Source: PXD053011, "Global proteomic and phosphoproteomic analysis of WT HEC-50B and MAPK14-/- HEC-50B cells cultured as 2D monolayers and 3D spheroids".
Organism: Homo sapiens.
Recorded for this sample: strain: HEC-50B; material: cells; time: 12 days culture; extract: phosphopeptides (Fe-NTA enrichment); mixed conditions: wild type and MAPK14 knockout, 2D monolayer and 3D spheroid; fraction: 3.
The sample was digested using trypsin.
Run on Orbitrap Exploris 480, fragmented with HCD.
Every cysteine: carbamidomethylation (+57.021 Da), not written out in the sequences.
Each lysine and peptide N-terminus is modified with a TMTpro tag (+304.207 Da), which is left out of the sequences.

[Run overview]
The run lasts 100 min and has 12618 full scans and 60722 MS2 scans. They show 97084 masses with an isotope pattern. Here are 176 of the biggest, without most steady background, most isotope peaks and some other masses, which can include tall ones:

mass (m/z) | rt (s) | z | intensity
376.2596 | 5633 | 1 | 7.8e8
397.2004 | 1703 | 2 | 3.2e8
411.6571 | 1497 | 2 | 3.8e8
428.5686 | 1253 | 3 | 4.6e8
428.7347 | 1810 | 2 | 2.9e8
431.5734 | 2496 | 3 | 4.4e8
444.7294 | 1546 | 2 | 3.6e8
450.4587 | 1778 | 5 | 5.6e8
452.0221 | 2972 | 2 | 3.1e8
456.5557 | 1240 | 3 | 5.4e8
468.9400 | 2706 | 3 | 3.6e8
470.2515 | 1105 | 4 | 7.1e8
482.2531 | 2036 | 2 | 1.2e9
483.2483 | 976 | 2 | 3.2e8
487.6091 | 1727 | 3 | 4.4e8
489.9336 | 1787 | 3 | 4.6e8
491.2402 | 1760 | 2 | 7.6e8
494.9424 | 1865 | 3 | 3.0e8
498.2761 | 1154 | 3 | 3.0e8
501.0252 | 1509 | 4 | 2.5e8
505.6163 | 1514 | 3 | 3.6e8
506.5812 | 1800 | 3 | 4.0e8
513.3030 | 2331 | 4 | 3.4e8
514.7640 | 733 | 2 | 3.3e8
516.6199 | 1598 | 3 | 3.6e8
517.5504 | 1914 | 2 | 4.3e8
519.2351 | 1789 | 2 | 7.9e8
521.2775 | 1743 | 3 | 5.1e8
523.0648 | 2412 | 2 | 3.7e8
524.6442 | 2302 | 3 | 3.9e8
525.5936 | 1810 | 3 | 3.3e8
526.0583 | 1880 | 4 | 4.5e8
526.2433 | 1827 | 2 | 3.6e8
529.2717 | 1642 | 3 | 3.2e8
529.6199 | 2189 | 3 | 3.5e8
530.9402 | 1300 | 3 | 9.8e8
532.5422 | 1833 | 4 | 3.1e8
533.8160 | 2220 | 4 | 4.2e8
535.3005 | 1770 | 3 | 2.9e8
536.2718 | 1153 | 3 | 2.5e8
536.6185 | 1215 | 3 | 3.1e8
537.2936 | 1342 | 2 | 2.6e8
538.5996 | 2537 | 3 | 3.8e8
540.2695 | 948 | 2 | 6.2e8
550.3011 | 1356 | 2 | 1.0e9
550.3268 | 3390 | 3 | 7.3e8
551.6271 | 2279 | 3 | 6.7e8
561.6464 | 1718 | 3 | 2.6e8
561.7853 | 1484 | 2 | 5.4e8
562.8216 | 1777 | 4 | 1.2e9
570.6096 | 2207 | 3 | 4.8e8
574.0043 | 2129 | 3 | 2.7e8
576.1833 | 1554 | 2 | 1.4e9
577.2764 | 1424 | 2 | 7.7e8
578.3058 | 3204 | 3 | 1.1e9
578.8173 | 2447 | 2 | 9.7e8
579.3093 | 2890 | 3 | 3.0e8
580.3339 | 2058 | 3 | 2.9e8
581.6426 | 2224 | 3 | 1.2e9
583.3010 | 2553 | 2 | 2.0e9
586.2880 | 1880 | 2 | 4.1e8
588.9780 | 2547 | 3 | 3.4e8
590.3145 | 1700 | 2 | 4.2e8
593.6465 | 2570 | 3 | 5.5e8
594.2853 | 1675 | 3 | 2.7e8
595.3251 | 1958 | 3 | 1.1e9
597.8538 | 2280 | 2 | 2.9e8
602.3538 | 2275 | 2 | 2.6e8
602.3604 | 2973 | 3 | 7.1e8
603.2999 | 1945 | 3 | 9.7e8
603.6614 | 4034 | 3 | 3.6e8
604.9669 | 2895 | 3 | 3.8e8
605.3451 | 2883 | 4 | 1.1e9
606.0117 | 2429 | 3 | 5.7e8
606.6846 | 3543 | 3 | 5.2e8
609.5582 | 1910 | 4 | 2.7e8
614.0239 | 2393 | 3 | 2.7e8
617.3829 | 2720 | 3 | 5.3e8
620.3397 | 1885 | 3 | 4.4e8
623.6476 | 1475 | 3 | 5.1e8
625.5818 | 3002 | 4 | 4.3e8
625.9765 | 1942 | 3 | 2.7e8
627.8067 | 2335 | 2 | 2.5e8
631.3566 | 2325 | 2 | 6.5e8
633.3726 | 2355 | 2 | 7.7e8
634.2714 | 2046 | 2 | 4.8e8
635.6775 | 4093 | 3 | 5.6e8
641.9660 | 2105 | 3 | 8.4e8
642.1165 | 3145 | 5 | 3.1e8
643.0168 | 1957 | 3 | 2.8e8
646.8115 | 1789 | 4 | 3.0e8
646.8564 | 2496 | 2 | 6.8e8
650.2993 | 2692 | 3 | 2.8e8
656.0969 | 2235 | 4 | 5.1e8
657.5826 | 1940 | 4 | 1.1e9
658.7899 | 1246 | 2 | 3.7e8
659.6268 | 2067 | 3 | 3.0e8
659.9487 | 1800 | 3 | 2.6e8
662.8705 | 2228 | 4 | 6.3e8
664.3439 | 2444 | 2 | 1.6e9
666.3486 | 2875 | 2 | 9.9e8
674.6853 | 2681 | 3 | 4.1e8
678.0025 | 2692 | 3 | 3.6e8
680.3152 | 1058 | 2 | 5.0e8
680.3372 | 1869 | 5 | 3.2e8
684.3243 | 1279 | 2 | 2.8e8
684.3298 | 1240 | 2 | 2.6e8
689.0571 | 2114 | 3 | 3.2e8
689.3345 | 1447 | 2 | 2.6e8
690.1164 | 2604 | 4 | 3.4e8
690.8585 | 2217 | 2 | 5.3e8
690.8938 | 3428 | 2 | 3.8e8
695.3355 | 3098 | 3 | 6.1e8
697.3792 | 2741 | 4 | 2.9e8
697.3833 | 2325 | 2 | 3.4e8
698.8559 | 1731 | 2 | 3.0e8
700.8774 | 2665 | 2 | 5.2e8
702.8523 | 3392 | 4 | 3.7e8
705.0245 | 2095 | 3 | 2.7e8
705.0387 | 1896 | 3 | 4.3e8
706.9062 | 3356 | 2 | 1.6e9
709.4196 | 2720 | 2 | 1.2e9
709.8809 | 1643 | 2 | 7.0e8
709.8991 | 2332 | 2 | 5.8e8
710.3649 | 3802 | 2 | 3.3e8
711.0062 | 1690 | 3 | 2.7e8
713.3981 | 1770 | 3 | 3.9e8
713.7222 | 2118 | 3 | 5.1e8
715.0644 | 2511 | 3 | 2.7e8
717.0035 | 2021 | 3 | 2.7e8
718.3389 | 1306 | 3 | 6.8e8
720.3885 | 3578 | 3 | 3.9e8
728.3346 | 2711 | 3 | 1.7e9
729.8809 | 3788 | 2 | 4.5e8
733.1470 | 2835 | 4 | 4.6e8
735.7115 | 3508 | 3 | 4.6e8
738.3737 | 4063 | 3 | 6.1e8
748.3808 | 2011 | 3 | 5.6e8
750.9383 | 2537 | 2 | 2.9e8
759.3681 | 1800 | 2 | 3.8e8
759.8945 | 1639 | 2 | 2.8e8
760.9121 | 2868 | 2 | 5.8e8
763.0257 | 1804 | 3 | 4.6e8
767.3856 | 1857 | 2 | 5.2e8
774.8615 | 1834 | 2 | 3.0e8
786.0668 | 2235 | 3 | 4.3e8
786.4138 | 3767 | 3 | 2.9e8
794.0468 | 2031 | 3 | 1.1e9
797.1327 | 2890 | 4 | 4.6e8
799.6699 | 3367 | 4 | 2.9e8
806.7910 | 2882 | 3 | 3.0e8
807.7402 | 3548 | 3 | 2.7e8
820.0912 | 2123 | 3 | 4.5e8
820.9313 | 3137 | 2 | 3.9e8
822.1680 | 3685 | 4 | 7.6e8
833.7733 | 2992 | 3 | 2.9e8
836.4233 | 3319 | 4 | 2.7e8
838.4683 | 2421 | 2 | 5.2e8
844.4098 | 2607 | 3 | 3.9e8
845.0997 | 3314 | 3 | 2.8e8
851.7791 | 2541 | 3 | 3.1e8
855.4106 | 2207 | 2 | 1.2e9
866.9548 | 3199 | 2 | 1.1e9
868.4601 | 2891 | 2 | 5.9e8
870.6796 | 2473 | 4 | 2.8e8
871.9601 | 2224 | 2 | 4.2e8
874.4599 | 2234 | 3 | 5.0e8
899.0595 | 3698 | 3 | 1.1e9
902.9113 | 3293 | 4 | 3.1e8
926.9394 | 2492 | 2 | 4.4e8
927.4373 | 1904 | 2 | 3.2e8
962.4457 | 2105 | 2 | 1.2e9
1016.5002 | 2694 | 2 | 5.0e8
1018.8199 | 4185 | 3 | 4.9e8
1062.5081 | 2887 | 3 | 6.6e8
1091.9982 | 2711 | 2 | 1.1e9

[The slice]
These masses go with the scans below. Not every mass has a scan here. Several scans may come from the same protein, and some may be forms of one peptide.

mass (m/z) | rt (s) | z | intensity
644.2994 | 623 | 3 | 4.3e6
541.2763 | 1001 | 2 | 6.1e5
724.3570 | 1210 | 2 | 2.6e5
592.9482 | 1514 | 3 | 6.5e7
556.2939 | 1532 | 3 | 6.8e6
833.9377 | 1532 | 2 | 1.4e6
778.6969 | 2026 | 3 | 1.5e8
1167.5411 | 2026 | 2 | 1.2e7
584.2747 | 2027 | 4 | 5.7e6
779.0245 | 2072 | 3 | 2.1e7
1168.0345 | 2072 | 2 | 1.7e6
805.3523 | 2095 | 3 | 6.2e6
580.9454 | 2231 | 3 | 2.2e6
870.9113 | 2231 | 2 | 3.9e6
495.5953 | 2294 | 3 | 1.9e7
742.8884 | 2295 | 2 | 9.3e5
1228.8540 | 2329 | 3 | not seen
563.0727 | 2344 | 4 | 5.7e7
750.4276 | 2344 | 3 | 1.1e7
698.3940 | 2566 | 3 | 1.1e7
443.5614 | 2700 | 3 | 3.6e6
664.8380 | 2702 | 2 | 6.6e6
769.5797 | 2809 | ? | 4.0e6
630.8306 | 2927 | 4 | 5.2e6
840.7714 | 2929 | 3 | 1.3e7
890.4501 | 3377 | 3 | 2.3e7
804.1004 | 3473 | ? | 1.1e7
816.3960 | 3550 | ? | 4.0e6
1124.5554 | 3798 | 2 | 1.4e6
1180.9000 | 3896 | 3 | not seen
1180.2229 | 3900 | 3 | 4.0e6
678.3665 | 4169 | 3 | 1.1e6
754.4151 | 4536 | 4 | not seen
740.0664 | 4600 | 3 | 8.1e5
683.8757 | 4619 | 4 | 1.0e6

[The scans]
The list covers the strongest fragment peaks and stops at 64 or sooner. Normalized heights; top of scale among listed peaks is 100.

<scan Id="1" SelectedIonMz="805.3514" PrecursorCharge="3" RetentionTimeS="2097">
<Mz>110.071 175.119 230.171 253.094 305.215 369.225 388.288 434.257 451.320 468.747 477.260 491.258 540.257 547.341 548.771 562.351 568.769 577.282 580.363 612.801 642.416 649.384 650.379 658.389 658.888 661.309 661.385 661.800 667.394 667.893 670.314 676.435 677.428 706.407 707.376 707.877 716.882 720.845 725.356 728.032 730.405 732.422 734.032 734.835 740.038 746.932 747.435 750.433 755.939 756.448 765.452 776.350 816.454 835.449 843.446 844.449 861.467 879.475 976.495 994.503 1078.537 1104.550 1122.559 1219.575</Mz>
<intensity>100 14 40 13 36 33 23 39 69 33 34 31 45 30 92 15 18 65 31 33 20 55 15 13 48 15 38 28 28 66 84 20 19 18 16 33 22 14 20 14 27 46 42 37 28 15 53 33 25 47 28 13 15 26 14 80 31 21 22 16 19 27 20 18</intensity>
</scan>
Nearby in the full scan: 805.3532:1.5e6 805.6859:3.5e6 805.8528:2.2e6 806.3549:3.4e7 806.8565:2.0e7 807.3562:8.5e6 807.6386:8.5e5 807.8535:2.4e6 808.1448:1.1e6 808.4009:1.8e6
Best hit: ELNS(ph)NHDGADETS(ph)EK
Conf.: 65%
Alternative assignments: ELNS(ph)NHDGADET(ph)SEK 30%
These differ only in where the modification sits.
Annotation under the best match:
110.071,Imm-H
253.094,int. HD
305.215,tag ion
434.257,b1
451.320,y1
491.258,b6-H3PO4^2
547.341,b2
548.771,b7-H3PO4^2
562.351,y2-H2O
577.282,b8-H3PO4^2
580.363,y2
612.801,b9-H3PO4^2
649.384,y3-H3PO4
661.385,b3
670.314,b10-H3PO4^2
730.405,b4-H3PO4
734.835,b11-H3PO4^2
750.433,y4-H3PO4
844.449,b5-H3PO4
879.475,y5-H3PO4
994.503,y6-H3PO4
1122.559,y8-H3PO4

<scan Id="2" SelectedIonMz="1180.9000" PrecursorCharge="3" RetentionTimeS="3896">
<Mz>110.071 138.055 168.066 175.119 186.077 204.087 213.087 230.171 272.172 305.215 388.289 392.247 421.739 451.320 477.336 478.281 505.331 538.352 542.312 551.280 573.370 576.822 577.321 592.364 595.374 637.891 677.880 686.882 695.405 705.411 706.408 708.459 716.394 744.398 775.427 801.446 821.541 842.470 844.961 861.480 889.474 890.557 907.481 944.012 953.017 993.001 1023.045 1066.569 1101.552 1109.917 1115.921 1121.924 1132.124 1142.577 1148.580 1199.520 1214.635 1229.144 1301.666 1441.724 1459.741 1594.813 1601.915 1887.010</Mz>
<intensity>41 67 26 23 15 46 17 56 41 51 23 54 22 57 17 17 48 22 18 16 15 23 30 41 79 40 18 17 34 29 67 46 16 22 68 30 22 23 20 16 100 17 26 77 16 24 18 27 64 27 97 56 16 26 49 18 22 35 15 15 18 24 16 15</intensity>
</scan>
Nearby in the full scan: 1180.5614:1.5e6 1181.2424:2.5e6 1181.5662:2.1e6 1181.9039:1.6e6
Best hit: IAESHLQS(ph)ISNLNENQASEEEDELGELR at M+2
Conf.: 55%
Annotation:
110.071,Imm-H
175.119,y1
305.215,tag ion
421.739,b5^2
478.281,b6^2
542.312,b7^2
576.822,b8-H3PO4^2
577.321,b8-H3PO4^2 iso1
705.411,b4
716.394,y6
842.470,b5

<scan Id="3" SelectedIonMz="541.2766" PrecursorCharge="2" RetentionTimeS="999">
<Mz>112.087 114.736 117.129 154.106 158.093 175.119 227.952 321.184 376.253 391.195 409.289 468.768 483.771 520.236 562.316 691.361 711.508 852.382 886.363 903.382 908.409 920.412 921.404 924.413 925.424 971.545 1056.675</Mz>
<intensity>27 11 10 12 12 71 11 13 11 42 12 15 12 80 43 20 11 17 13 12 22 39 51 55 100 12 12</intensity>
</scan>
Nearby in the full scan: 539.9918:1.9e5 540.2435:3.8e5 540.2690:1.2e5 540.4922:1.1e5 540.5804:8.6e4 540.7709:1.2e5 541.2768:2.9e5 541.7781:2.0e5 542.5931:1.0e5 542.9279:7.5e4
Best hit: AADESER
Conf.: 45%
Annotation:
112.087,Imm-R-NH3
158.093,y1-NH3
175.119,y1
376.253,b1
391.195,y3
520.236,y4
562.316,b3
691.361,b4

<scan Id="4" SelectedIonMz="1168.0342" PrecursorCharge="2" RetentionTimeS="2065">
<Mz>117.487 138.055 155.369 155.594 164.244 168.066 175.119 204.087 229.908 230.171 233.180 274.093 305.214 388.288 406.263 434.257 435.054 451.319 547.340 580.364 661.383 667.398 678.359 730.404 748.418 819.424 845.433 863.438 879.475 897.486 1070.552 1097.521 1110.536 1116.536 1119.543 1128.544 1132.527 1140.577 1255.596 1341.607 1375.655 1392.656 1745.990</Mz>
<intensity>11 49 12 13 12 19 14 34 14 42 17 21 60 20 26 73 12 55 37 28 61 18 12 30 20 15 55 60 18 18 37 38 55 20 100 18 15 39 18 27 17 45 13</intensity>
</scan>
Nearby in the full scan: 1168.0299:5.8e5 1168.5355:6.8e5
Best hit: ELNS(ph)N(deam)HDGADETSEK
Conf.: 90%
Annotation:
305.214,tag ion
406.263,a1
434.257,b1
451.319,y1
547.340,b2
580.364,y2
661.383,b3
667.398,y3
730.404,b4-H3PO4
845.433,b5-H3PO4
879.475,y5-H2O
897.486,y5
1097.521,b7-H3PO4
1140.577,y8
1255.596,y9
1392.656,y10

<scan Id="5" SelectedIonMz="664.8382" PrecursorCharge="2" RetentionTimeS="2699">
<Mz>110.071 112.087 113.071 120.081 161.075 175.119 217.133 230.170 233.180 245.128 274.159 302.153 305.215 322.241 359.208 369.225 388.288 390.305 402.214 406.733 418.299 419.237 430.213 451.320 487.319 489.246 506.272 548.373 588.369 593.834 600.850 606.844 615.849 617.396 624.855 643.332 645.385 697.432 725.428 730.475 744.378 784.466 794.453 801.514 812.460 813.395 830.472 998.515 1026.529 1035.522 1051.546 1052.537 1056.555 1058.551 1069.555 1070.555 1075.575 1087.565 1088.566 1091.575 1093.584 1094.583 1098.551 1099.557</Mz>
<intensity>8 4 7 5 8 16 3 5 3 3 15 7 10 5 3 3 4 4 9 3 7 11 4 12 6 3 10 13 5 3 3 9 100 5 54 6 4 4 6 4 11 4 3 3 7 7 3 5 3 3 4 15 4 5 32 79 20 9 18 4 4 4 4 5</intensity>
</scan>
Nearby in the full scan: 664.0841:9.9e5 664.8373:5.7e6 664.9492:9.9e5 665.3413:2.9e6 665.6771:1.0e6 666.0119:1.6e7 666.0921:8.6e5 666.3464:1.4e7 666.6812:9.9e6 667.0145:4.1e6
Best hit: LS(ph)THSPFR
Conf.: 98%
Annotation:
110.071,Imm-H
112.087,Imm-R-NH3
120.081,Imm-F
175.119,y1
245.128,y4-NH3^2
305.215,tag ion
390.305,a1
402.214,y3-NH3
406.733,b5-H3PO4^2
418.299,b1
419.237,y3
487.319,b2-H3PO4
489.246,y4-NH3
506.272,y4
588.369,b3-H3PO4
615.849,parent-H3PO4^2
643.332,y5
725.428,b4-H3PO4
744.378,y6
812.460,b5-H3PO4
813.395,y7-H3PO4

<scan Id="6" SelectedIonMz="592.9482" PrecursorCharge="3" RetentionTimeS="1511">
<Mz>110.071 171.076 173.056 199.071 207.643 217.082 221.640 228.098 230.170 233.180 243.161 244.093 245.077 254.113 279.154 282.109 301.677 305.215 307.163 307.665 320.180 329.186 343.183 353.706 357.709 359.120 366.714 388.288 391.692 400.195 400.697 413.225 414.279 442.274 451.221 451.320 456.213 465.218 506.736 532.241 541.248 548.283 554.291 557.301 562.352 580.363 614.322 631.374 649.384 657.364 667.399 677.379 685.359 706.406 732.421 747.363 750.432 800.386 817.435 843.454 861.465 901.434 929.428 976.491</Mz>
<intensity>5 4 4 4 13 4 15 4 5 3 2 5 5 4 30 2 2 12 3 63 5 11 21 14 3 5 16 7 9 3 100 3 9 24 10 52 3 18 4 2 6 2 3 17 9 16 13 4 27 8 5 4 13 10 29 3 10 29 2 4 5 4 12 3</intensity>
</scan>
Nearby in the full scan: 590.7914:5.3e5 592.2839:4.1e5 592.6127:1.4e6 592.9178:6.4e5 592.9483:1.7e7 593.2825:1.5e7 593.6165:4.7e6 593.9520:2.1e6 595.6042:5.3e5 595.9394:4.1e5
Best hit: HDGADETS(ph)EK
Conf.: 50%
Alternative assignments: HDGADET(ph)SEK 50%
These differ only in where the modification sits.
Annotation under the best match:
110.071,Imm-H
173.056,int. DG
217.082,int. DE-CO
221.640,b1^2
244.093,int. DGA
245.077,int. DE
279.154,b2^2
305.215,tag ion
307.665,b3^2
343.183,b4^2
359.120,int. DGAD
391.692,b5-H2O^2
400.697,b5^2
414.279,a1
442.274,b1
451.320,y1
456.213,b6-H2O^2
465.218,b6^2
506.736,b7-H2O^2
557.301,b2
562.352,y2-H2O
580.363,y2
614.322,b3
649.384,y3-H3PO4
657.364,a4
685.359,b4
747.363,y3
750.432,y4-H3PO4
800.386,b5
901.434,a6
929.428,b6

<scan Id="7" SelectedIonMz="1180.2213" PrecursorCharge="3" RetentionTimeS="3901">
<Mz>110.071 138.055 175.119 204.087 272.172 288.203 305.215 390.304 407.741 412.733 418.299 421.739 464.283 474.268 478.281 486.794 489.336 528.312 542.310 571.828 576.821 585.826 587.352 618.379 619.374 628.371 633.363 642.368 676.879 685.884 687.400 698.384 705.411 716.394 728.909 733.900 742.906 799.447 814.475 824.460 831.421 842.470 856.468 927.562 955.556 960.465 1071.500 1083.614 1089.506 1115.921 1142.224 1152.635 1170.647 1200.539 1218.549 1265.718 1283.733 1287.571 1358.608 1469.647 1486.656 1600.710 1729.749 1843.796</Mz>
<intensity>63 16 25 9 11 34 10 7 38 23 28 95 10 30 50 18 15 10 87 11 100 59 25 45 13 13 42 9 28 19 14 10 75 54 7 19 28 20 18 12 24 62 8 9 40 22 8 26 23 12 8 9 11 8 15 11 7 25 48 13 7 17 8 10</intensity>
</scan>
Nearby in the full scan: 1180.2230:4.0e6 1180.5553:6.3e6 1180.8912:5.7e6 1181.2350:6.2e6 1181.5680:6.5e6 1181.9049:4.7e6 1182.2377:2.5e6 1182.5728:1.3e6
Best hit: IAESHLQSISNLNENQAS(ph)EEEDELGELR
Conf.: 99%
Annotation:
110.071,Imm-H
175.119,y1
288.203,y2
305.215,tag ion
390.304,a1
412.733,b5-H2O^2
418.299,b1
421.739,b5^2
474.268,y4
478.281,b6^2
489.336,b2
542.310,b7^2
576.821,b8-H2O^2
585.826,b8^2
587.352,y5
618.379,b3
633.363,b9-H2O^2
642.368,b9^2
676.879,b10-H2O^2
685.884,b10^2
687.400,b4-H2O
698.384,y6-H2O
705.411,b4
716.394,y6
733.900,b11-H2O^2
742.906,b11^2
799.447,b12^2
814.475,a5
824.460,b5-H2O
831.421,y7
842.470,b5
856.468,b13^2
927.562,a6
955.556,b6
960.465,y8
1071.500,y9-H2O
1083.614,b7
1089.506,y9
1152.635,b8-H2O
1170.647,b8
1200.539,y10-H2O
1218.549,y10
1265.718,b9-H2O
1283.733,b9
1287.571,y11-H3PO4
1358.608,y12-H3PO4
1486.656,y13-H3PO4
1600.710,y14-H3PO4
1729.749,y15-H3PO4
1843.796,y16-H3PO4

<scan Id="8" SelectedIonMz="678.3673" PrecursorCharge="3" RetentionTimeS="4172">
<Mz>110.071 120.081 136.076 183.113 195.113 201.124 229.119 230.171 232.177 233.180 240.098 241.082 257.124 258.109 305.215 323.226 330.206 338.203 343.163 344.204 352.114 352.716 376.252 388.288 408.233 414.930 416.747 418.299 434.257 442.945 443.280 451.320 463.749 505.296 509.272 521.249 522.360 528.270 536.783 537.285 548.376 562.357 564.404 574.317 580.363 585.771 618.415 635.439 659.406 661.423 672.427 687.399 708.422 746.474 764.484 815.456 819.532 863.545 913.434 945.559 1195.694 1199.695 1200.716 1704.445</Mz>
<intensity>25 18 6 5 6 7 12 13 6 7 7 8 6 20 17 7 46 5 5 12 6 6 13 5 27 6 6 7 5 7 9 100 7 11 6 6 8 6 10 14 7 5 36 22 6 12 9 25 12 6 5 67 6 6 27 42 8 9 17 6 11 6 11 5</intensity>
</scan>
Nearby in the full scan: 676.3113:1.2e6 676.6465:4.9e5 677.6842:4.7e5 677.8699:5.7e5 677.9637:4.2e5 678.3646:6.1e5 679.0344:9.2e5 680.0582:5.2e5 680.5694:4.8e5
Best hit: AES(ph)LQQEVEALK
Conf.: 99%
Annotation:
201.124,int. EV-CO
229.119,int. EV
240.098,int. QE-H2O
257.124,int. QQ
258.109,int. QE
305.215,tag ion
376.252,b1
451.320,y1
505.296,b2
564.404,y2
574.317,b3-H3PO4
618.415,y3-NH3
635.439,y3
687.399,b4-H3PO4
746.474,y4-H2O
764.484,y4
815.456,b5-H3PO4
863.545,y5
913.434,b5

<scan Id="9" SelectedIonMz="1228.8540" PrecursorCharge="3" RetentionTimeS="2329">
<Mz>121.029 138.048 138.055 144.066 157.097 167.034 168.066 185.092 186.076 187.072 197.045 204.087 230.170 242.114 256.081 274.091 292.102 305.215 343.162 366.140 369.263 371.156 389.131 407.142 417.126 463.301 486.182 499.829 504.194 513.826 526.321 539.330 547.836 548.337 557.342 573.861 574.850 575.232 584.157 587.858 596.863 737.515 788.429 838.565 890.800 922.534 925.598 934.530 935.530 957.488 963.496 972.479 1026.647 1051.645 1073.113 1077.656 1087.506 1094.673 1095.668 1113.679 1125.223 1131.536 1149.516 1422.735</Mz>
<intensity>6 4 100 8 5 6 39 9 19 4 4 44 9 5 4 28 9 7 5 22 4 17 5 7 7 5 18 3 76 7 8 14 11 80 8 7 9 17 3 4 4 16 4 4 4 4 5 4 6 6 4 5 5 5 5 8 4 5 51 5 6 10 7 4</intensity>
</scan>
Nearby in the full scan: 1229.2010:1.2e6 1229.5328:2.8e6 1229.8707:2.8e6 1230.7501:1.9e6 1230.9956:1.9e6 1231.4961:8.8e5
Best hit: not identified

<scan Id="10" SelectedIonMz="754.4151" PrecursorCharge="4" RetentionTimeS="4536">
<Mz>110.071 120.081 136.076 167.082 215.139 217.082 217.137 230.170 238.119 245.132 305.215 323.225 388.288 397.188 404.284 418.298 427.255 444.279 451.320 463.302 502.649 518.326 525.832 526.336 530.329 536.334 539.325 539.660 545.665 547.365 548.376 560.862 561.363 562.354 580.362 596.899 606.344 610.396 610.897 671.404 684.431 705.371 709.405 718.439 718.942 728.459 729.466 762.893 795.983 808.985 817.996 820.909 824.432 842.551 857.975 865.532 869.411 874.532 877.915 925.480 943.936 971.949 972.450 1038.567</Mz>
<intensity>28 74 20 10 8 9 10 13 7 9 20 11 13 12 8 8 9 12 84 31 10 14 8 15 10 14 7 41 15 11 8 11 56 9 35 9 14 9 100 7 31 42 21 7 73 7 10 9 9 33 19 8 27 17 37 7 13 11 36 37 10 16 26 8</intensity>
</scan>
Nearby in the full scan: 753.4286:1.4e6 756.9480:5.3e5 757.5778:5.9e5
Best hit: STKPVVFS(ph)PTLMLTDEEK
Conf.: 98%
Annotation:
120.081,Imm-F
215.139,int. TL
217.082,int. TD
217.137,int. LM-CO
245.132,int. LM
305.215,tag ion
451.320,y1
463.302,b3^2
561.363,b5^2
562.354,y2-H2O
580.362,y2
610.897,b6^2
684.431,b7^2
709.405,y3
718.942,b8-H3PO4^2
817.996,b10-H3PO4^2
824.432,y4
857.975,b10-H2O^2
874.532,b11-H3PO4^2
925.480,y5
1038.567,y6

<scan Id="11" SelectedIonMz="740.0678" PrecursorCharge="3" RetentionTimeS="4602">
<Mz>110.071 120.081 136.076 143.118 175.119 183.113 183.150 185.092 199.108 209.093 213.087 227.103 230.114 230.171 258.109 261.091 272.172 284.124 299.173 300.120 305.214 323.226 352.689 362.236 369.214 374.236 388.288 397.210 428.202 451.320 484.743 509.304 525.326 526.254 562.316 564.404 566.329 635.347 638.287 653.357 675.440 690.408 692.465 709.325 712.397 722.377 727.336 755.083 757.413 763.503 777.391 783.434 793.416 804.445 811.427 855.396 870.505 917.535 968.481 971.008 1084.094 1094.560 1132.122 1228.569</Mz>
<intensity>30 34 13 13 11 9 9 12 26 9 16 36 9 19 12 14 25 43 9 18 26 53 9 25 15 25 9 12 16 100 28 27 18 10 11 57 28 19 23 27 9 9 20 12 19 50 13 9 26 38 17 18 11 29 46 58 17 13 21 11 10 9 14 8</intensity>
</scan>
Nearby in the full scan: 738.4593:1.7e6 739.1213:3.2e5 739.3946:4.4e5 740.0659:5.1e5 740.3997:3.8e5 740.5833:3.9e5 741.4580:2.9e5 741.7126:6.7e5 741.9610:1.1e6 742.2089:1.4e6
Best hit: S(ph)PSAQLMEQVAQLK
Conf.: 98%
Annotation:
299.173,int. QVA
305.214,tag ion
451.320,y1
564.404,y2
638.287,b3-H2O
675.440,y3-NH3
692.465,y3
709.325,b4-H2O
727.336,b4
757.413,b5-H3PO4
763.503,y4
855.396,b5
870.505,b6-H3PO4
968.481,b6
1228.569,b8

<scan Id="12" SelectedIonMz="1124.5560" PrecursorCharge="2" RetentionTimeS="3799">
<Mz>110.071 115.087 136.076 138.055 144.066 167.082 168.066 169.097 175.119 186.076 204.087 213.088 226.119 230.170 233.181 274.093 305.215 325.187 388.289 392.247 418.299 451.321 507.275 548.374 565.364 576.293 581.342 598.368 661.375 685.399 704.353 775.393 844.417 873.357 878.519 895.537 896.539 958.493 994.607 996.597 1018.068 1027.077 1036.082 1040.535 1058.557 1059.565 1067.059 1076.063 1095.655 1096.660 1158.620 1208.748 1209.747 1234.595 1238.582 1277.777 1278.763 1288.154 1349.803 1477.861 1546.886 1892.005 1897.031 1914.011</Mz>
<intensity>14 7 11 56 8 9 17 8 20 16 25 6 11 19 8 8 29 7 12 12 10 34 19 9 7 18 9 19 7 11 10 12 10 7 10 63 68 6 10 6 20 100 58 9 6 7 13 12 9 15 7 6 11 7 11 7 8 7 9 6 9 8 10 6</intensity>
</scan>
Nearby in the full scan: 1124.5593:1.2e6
Best hit: SDS(ph)QAS(ph)LTVPLSPQVVR
Conf.: 99%
Annotation:
175.119,y1
305.215,tag ion
325.187,int. PQV
392.247,b1
507.275,b2
576.293,b3-H3PO4
581.342,y5-NH3
598.368,y5
685.399,y6
704.353,b4-H3PO4
775.393,b5-H3PO4
878.519,y8-NH3
895.537,y8
896.539,y8 iso1
994.607,y9
1095.655,y10
1208.748,y11

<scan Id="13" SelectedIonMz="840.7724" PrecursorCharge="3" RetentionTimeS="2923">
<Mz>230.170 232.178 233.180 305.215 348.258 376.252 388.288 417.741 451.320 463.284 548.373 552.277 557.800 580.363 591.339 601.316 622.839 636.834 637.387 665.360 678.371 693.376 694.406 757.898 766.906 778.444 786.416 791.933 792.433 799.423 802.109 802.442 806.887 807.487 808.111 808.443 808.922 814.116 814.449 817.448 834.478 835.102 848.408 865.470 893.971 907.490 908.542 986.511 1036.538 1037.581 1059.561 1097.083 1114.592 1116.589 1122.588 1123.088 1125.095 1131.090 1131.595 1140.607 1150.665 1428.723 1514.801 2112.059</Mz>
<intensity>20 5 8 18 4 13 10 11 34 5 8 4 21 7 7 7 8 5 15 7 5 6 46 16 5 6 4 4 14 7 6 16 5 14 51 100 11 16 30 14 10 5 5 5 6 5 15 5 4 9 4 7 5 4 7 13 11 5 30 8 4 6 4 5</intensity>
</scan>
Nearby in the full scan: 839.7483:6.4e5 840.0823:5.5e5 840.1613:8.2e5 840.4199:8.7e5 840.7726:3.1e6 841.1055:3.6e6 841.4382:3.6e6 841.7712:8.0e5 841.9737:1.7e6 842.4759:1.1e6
Best hit: ASQSRPNS(ph)SALETLGGEK
Conf.: 95%
Annotation:
305.215,tag ion
348.258,a1
376.252,b1
417.741,b5^2
451.320,y1
463.284,b2
557.800,b8-H3PO4^2
580.363,y2
591.339,b3
601.316,b9-H3PO4^2
636.834,b10-H3PO4^2
637.387,y3
678.371,b4
693.376,b11-H3PO4^2
694.406,y4
757.898,b12-H3PO4^2
806.887,b12^2
807.487,y5
808.111,parent-H3PO4^3
808.443,parent-H3PO4^3 iso1
817.448,b5-NH3
834.478,b5
835.102,parent-NH3^3
848.408,b13-H2O^2
908.542,y6
986.511,b17-H3PO4^2
1037.581,y7
1114.592,b8-H3PO4
1150.665,y8
1514.801,b12-H3PO4

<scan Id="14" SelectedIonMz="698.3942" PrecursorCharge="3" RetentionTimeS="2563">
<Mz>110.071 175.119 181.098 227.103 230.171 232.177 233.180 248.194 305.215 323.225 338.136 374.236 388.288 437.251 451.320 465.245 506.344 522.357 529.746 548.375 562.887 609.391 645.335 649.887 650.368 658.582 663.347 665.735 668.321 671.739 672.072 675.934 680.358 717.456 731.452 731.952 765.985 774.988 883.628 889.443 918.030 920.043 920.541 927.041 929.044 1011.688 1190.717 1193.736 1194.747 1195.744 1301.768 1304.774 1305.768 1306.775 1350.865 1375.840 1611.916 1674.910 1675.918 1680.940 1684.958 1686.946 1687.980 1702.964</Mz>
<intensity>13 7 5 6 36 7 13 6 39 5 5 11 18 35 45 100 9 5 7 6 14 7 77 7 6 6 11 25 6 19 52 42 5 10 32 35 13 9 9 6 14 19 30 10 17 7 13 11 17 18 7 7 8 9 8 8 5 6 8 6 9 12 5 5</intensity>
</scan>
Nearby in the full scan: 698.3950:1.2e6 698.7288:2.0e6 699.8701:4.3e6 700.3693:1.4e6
Best hit: CPT(ph)PEIQKK
Conf.: 99%
Annotation:
305.215,tag ion
437.251,a1
451.320,y1
465.245,b1
506.344,y3^2
562.887,y4^2
645.335,b3-H3PO4
665.735,parent-H3PO4^3
675.934,y6^2
717.456,y7-H3PO4^2
765.985,y8-H3PO4^2
883.628,y2
1011.688,y3
1350.865,y6
1611.916,y8-NH3

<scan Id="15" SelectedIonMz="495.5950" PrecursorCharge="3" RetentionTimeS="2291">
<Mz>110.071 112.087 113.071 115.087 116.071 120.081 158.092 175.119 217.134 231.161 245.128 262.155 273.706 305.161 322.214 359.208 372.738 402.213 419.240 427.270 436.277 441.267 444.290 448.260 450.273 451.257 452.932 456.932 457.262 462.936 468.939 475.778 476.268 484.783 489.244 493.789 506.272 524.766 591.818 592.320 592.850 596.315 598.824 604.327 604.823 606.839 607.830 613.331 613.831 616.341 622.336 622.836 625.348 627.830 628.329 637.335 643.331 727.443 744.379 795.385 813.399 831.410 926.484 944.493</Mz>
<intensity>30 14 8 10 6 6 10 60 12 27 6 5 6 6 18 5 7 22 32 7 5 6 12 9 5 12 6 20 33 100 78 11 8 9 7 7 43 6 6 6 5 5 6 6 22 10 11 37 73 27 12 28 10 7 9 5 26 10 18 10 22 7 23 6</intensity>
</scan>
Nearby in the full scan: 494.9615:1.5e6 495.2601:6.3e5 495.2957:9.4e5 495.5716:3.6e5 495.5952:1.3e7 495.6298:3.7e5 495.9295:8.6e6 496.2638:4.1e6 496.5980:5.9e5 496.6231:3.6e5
Against scan 5, this peptide measures about 156.10 Da heavier. The peaks in common include scan 5's y1, y3, y4, y5 and y6.
Best hit: RLS(ph)THSPFR
Conf.: 99%
Annotation:
110.071,Imm-H
112.087,Imm-R-NH3
120.081,Imm-F
158.092,y1-NH3
175.119,y1
231.161,b1^2
245.128,y4-NH3^2
305.161,y2-NH3
322.214,b3-H3PO4^2
372.738,b4-H3PO4^2
402.213,y3-NH3
419.240,y3
441.267,b5-H3PO4^2
462.936,parent-H3PO4^3
484.783,b6-H3PO4^2
489.244,y4-NH3
506.272,y4
524.766,b6-H2O^2
606.839,b8-H3PO4^2
643.331,y5
744.379,y6
813.399,y7-H3PO4
926.484,y8-H3PO4

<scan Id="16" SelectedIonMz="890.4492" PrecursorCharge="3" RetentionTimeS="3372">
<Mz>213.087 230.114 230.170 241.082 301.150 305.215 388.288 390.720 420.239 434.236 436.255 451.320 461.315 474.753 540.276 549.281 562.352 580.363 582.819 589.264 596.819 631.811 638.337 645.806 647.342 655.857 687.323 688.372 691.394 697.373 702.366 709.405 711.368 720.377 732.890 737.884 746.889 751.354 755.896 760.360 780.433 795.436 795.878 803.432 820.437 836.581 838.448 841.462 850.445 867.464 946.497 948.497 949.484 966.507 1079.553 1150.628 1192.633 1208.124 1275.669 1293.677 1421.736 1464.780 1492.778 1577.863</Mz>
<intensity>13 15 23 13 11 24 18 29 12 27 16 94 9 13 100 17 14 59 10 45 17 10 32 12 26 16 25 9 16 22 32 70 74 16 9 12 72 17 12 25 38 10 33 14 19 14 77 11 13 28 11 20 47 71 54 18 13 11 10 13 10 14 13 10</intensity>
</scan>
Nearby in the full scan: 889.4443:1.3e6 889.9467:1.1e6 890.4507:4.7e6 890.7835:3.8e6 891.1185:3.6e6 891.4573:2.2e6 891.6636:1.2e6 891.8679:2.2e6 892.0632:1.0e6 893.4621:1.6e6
Best hit: RSYS(ph)SPDITQAIQEEEK
Conf.: 75%
Alternative assignments: RS(ph)YSSPDITQAIQEEEK 10%; RSYSS(ph)PDITQAIQEEEK 10%
These differ only in where the modification sits.
Annotation under the best match:
213.087,int. PD
230.114,int. TQ
301.150,int. TQA
305.215,tag ion
390.720,b4-H3PO4^2
434.236,b5-H3PO4^2
451.320,y1
461.315,b1
474.753,y5-H2O^2
540.276,b7-H3PO4^2
562.352,y2-H2O
580.363,y2
589.264,b7^2
596.819,b8-H3PO4^2
645.806,b8^2
647.342,b9-H3PO4^2
687.323,b9-H2O^2
691.394,y3-H2O
709.405,y3
711.368,b10-H3PO4^2
746.889,b11-H3PO4^2
751.354,b10-H2O^2
760.360,b10^2
780.433,b4-H3PO4
795.878,b11^2
803.432,b12-H3PO4^2
820.437,y4-H2O
838.448,y4
867.464,b5-H3PO4
948.497,y5-H2O
949.484,y5-NH3
966.507,y5
1079.553,b7-H3PO4
1150.628,y7
1192.633,b8-H3PO4
1293.677,b9-H3PO4
1421.736,b10-H3PO4
1492.778,b11-H3PO4

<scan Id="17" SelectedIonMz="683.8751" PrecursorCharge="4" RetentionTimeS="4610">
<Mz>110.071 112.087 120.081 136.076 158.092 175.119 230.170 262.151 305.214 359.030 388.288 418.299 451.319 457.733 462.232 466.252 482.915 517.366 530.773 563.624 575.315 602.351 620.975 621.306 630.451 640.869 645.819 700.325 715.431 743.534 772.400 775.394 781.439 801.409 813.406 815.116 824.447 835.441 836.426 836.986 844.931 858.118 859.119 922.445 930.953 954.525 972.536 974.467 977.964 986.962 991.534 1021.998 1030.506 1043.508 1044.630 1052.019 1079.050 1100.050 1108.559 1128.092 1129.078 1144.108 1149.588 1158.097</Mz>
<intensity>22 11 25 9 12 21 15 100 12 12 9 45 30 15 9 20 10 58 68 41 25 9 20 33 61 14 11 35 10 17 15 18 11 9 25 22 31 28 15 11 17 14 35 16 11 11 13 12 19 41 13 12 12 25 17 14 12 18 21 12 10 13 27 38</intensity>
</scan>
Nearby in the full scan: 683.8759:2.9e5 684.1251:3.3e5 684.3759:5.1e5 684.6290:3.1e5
Best hit: LVIIEGDLERTEERAELAESR
Conf.: 99%
Annotation:
112.087,Imm-R-NH3
158.092,y1-NH3
175.119,y1
262.151,y2
305.214,tag ion
418.299,b1
462.232,y4
466.252,y8^2
482.915,y12^3
517.366,b2
530.773,y9^2
563.624,y14^3
575.315,y5
620.975,y16^3
621.306,y16^3 iso1
630.451,b3
645.819,y11^2
743.534,b4
772.400,y20^3
775.394,y7
781.439,b18^3
824.447,b19^3
836.426,y14-NH3^2
844.931,y14^2
922.445,y16-NH3^2
930.953,y16^2
986.962,y17-NH3^2
1043.508,y9-NH3
1044.630,b7
1052.019,y18^2
1100.050,y19-NH3^2
1108.559,y19^2
1149.588,y20-NH3^2
1158.097,y20^2

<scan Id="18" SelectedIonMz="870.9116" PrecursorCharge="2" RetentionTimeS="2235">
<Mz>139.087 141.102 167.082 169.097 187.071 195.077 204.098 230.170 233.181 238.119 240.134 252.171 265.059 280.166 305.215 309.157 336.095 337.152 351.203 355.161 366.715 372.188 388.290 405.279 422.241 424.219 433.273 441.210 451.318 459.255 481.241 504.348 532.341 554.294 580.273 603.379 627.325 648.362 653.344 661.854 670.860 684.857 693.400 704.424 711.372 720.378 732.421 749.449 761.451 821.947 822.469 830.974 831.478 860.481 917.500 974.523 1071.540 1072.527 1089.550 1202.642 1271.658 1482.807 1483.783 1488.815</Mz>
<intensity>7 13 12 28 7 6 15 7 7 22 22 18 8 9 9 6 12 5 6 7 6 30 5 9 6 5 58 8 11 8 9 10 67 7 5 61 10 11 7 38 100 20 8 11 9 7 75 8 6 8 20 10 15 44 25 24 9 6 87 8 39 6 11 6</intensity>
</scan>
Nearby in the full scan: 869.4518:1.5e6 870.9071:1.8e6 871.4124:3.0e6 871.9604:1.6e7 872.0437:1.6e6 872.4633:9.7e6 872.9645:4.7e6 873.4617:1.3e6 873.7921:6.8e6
Best hit: QVAEQGGDLS(ph)PAAN
Conf.: 99%
Annotation:
141.102,int. PA-CO
169.097,int. PA
187.071,y2-NH3
204.098,y2
240.134,int. PAA
265.059,int. S(ph)P
305.215,tag ion
336.095,int. S(ph)PA
355.161,y4-NH3
372.188,y4
405.279,a1
433.273,b1
441.210,y5-H3PO4
504.348,a2
532.341,b2
554.294,y6-H3PO4
603.379,b3
704.424,a4
732.421,b4
860.481,b5
917.500,b6
974.523,b7
1071.540,b8-H2O
1072.527,b8-NH3
1089.550,b8
1202.642,b9
1271.658,b10-H3PO4

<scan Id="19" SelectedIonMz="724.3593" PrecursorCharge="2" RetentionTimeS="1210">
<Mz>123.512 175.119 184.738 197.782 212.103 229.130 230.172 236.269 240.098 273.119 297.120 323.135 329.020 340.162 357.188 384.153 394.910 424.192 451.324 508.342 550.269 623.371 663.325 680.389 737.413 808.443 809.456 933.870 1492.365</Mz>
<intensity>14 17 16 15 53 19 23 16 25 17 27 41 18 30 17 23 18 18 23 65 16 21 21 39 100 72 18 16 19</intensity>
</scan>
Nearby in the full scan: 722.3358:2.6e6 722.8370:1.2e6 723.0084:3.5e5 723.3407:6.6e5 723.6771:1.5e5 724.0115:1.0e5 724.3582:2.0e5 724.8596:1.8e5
Best hit: unassigned

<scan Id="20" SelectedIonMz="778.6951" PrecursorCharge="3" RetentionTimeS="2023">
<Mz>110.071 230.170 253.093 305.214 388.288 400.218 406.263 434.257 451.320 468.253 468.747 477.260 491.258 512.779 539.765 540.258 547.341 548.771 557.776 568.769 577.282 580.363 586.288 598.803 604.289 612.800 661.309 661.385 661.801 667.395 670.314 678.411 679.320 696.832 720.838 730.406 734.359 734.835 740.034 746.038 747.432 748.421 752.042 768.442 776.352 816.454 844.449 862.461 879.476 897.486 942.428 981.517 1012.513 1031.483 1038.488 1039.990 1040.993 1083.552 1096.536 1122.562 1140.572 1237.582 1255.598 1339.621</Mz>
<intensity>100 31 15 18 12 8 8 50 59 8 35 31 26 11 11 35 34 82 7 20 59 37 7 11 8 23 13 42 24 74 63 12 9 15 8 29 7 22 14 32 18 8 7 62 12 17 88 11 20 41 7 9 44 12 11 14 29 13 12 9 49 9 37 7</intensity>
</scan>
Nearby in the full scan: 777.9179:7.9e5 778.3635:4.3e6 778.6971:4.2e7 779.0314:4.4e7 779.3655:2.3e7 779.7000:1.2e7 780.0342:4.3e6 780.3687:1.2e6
Relative to scan 4, the neutral mass is about 0.99 Da lighter. The peaks in common include scan 4's b2, b3, y1, y2, y3, y5, y8 and y9.
Best hit: ELNS(ph)NHDGADETSEK
Conf.: 99%
Annotation:
110.071,Imm-H
253.093,int. HD
305.214,tag ion
406.263,a1
434.257,b1
451.320,y1
491.258,b6-H3PO4^2
547.341,b2
548.771,b7-H3PO4^2
577.282,b8-H3PO4^2
580.363,y2
612.800,b9-H3PO4^2
661.385,b3
667.395,y3
670.314,b10-H3PO4^2
696.832,y10^2
730.406,b4-H3PO4
734.835,b11-H3PO4^2
746.038,parent-H3PO4^3
768.442,y4
844.449,b5-H3PO4
879.476,y5-H2O
897.486,y5
942.428,b5
1012.513,y6
1083.552,y7
1096.536,b7-H3PO4
1122.562,y8-H2O
1140.572,y8
1237.582,y9-H2O
1255.598,y9
1339.621,b10-H3PO4

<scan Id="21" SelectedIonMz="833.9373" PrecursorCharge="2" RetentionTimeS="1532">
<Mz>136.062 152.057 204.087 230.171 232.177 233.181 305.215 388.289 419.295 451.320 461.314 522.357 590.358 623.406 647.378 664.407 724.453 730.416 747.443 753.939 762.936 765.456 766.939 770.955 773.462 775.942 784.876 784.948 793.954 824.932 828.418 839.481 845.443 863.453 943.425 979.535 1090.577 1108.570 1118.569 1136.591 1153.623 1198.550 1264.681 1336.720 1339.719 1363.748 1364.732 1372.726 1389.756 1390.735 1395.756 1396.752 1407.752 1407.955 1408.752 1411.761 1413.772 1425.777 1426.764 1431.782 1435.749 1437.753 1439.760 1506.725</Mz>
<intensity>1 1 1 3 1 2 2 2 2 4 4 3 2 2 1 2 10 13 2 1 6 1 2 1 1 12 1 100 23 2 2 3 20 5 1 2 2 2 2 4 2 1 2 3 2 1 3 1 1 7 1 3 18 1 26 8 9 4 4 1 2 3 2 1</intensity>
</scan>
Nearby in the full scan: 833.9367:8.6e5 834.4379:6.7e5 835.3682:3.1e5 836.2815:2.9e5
Best hit: REGT(ph)DTTAK
Conf.: 99%
Annotation:
305.215,tag ion
451.320,y1
461.314,b1
522.357,y2
590.358,b2
623.406,y3
647.378,b3
724.453,y4
730.416,b4-H3PO4
784.948,parent-H3PO4^2
824.932,parent-H2O^2
839.481,y5
845.443,b5-H3PO4
943.425,b5
979.535,y7-H3PO4
1108.570,y8-H3PO4
1118.569,b8-H3PO4
1198.550,b8-H2O

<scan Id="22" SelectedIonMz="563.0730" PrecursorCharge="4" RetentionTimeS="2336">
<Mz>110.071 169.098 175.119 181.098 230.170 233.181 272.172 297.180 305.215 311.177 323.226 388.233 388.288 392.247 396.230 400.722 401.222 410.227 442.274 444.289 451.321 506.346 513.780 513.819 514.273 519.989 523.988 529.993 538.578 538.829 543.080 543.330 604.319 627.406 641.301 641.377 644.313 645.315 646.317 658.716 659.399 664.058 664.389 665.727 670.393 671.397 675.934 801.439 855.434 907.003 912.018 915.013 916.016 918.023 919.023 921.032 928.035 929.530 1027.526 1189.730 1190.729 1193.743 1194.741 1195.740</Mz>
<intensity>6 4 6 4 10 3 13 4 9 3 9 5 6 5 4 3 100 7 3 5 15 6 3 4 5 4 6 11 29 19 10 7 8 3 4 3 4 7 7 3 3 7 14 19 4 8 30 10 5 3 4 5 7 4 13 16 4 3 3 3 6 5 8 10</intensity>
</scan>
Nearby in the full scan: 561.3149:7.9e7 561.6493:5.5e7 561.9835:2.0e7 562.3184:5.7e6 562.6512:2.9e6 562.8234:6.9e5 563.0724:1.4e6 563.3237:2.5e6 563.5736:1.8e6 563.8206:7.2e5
Relative to scan 14, the neutral mass is about 156.10 Da heavier. Recurring here: scan 14's y1, y3^2 and y6^2.
Best hit: RCPT(ph)PEIQKK
Conf.: 99%
Annotation:
305.215,tag ion
311.177,b2^2
401.222,b4-H3PO4^2
451.321,y1
506.346,y3^2
514.273,b6-H3PO4^2
538.578,parent-H3PO4^4
538.829,parent-H3PO4^4 iso1
604.319,b2-NH3
627.406,y5^2
675.934,y6^2
801.439,b4-H3PO4
1027.526,b6-H3PO4

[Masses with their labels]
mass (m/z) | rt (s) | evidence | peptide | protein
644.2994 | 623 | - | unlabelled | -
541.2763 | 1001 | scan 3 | AADESER (only a guess) | TPM4 (or a close relative), if the peptide is right
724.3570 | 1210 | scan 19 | unlabelled | -
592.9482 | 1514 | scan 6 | HDGADETS(ph)EK (site uncertain) | SET
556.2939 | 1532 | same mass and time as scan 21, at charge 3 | REGT(ph)DTTAK | DCTN1
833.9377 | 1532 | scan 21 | REGT(ph)DTTAK | DCTN1
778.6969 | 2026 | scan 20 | ELNS(ph)NHDGADETSEK | SET
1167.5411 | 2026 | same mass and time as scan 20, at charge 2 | ELNS(ph)NHDGADETSEK | SET
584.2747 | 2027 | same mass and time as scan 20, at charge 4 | ELNS(ph)NHDGADETSEK | SET
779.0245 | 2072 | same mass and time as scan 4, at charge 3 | ELNS(ph)N(deam)HDGADETSEK | SET
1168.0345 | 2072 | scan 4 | ELNS(ph)N(deam)HDGADETSEK | SET
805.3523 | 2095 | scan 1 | ELNS(ph)NHDGADETS(ph)EK (site uncertain) | SET
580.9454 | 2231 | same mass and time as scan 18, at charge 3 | QVAEQGGDLS(ph)PAAN | STK10
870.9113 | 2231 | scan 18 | QVAEQGGDLS(ph)PAAN | STK10
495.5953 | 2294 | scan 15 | RLS(ph)THSPFR | EPB41
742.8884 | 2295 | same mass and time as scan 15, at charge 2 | RLS(ph)THSPFR | EPB41
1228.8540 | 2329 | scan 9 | unlabelled | -
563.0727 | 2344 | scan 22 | RCPT(ph)PEIQKK | USP8
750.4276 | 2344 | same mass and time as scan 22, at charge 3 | RCPT(ph)PEIQKK | USP8
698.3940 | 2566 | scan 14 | CPT(ph)PEIQKK | USP8
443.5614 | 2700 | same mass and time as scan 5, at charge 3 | LS(ph)THSPFR | EPB41
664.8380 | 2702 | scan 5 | LS(ph)THSPFR | EPB41
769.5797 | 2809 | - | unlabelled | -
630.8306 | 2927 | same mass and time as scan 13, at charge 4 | ASQSRPNS(ph)SALETLGGEK | STK10
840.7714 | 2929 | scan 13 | ASQSRPNS(ph)SALETLGGEK | STK10
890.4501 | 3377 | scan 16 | RSYS(ph)SPDITQAIQEEEK (site uncertain) | USP8
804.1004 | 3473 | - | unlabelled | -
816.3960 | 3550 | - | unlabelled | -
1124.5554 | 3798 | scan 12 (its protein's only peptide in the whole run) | SDS(ph)QAS(ph)LTVPLSPQVVR | SMCR8 (rests on one peptide)
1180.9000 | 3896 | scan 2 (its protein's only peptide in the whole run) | IAESHLQS(ph)ISNLNENQASEEEDELGELR at M+2 (uncertain) | PPP1R1B, if the peptide is right (rests on one peptide)
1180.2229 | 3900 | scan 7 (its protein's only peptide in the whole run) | IAESHLQSISNLNENQAS(ph)EEEDELGELR | PPP1R1B (rests on one peptide)
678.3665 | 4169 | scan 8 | AES(ph)LQQEVEALK | DCTN1
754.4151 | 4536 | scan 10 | STKPVVFS(ph)PTLMLTDEEK | USP8
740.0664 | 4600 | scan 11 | S(ph)PSAQLMEQVAQLK | DCTN1
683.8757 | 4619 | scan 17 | LVIIEGDLERTEERAELAESR | a variant or close relative of TPM4

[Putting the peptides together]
- Scans 1, 4, 6 and 20: 2 peptides of Isoform 2 of Protein SET (SET, Q01105-2). These scans cover residues 12-26 of its 277 residues.
- Scans 5 and 15: 2 peptides of Protein 4.1 (EPB41, P11171). These scans cover residues 707-715 of its 864 residues.
- Scans 8, 11 and 21: 3 peptides of Dynactin subunit 1 (DCTN1, Q14203). These scans cover residues 119-127, 318-329 and 1180-1193 of its 1278 residues.
- Scans 10, 14, 16 and 22: 4 peptides of Ubiquitin carboxyl-terminal hydrolase 8 (USP8, P40818). These scans cover residues 445-462, 574-583 and 715-731 of its 1118 residues.
- Scans 13 and 18: 2 peptides of Serine/threonine-protein kinase 10 (STK10, O94804). These scans cover residues 429-442 and 447-464 of its 968 residues.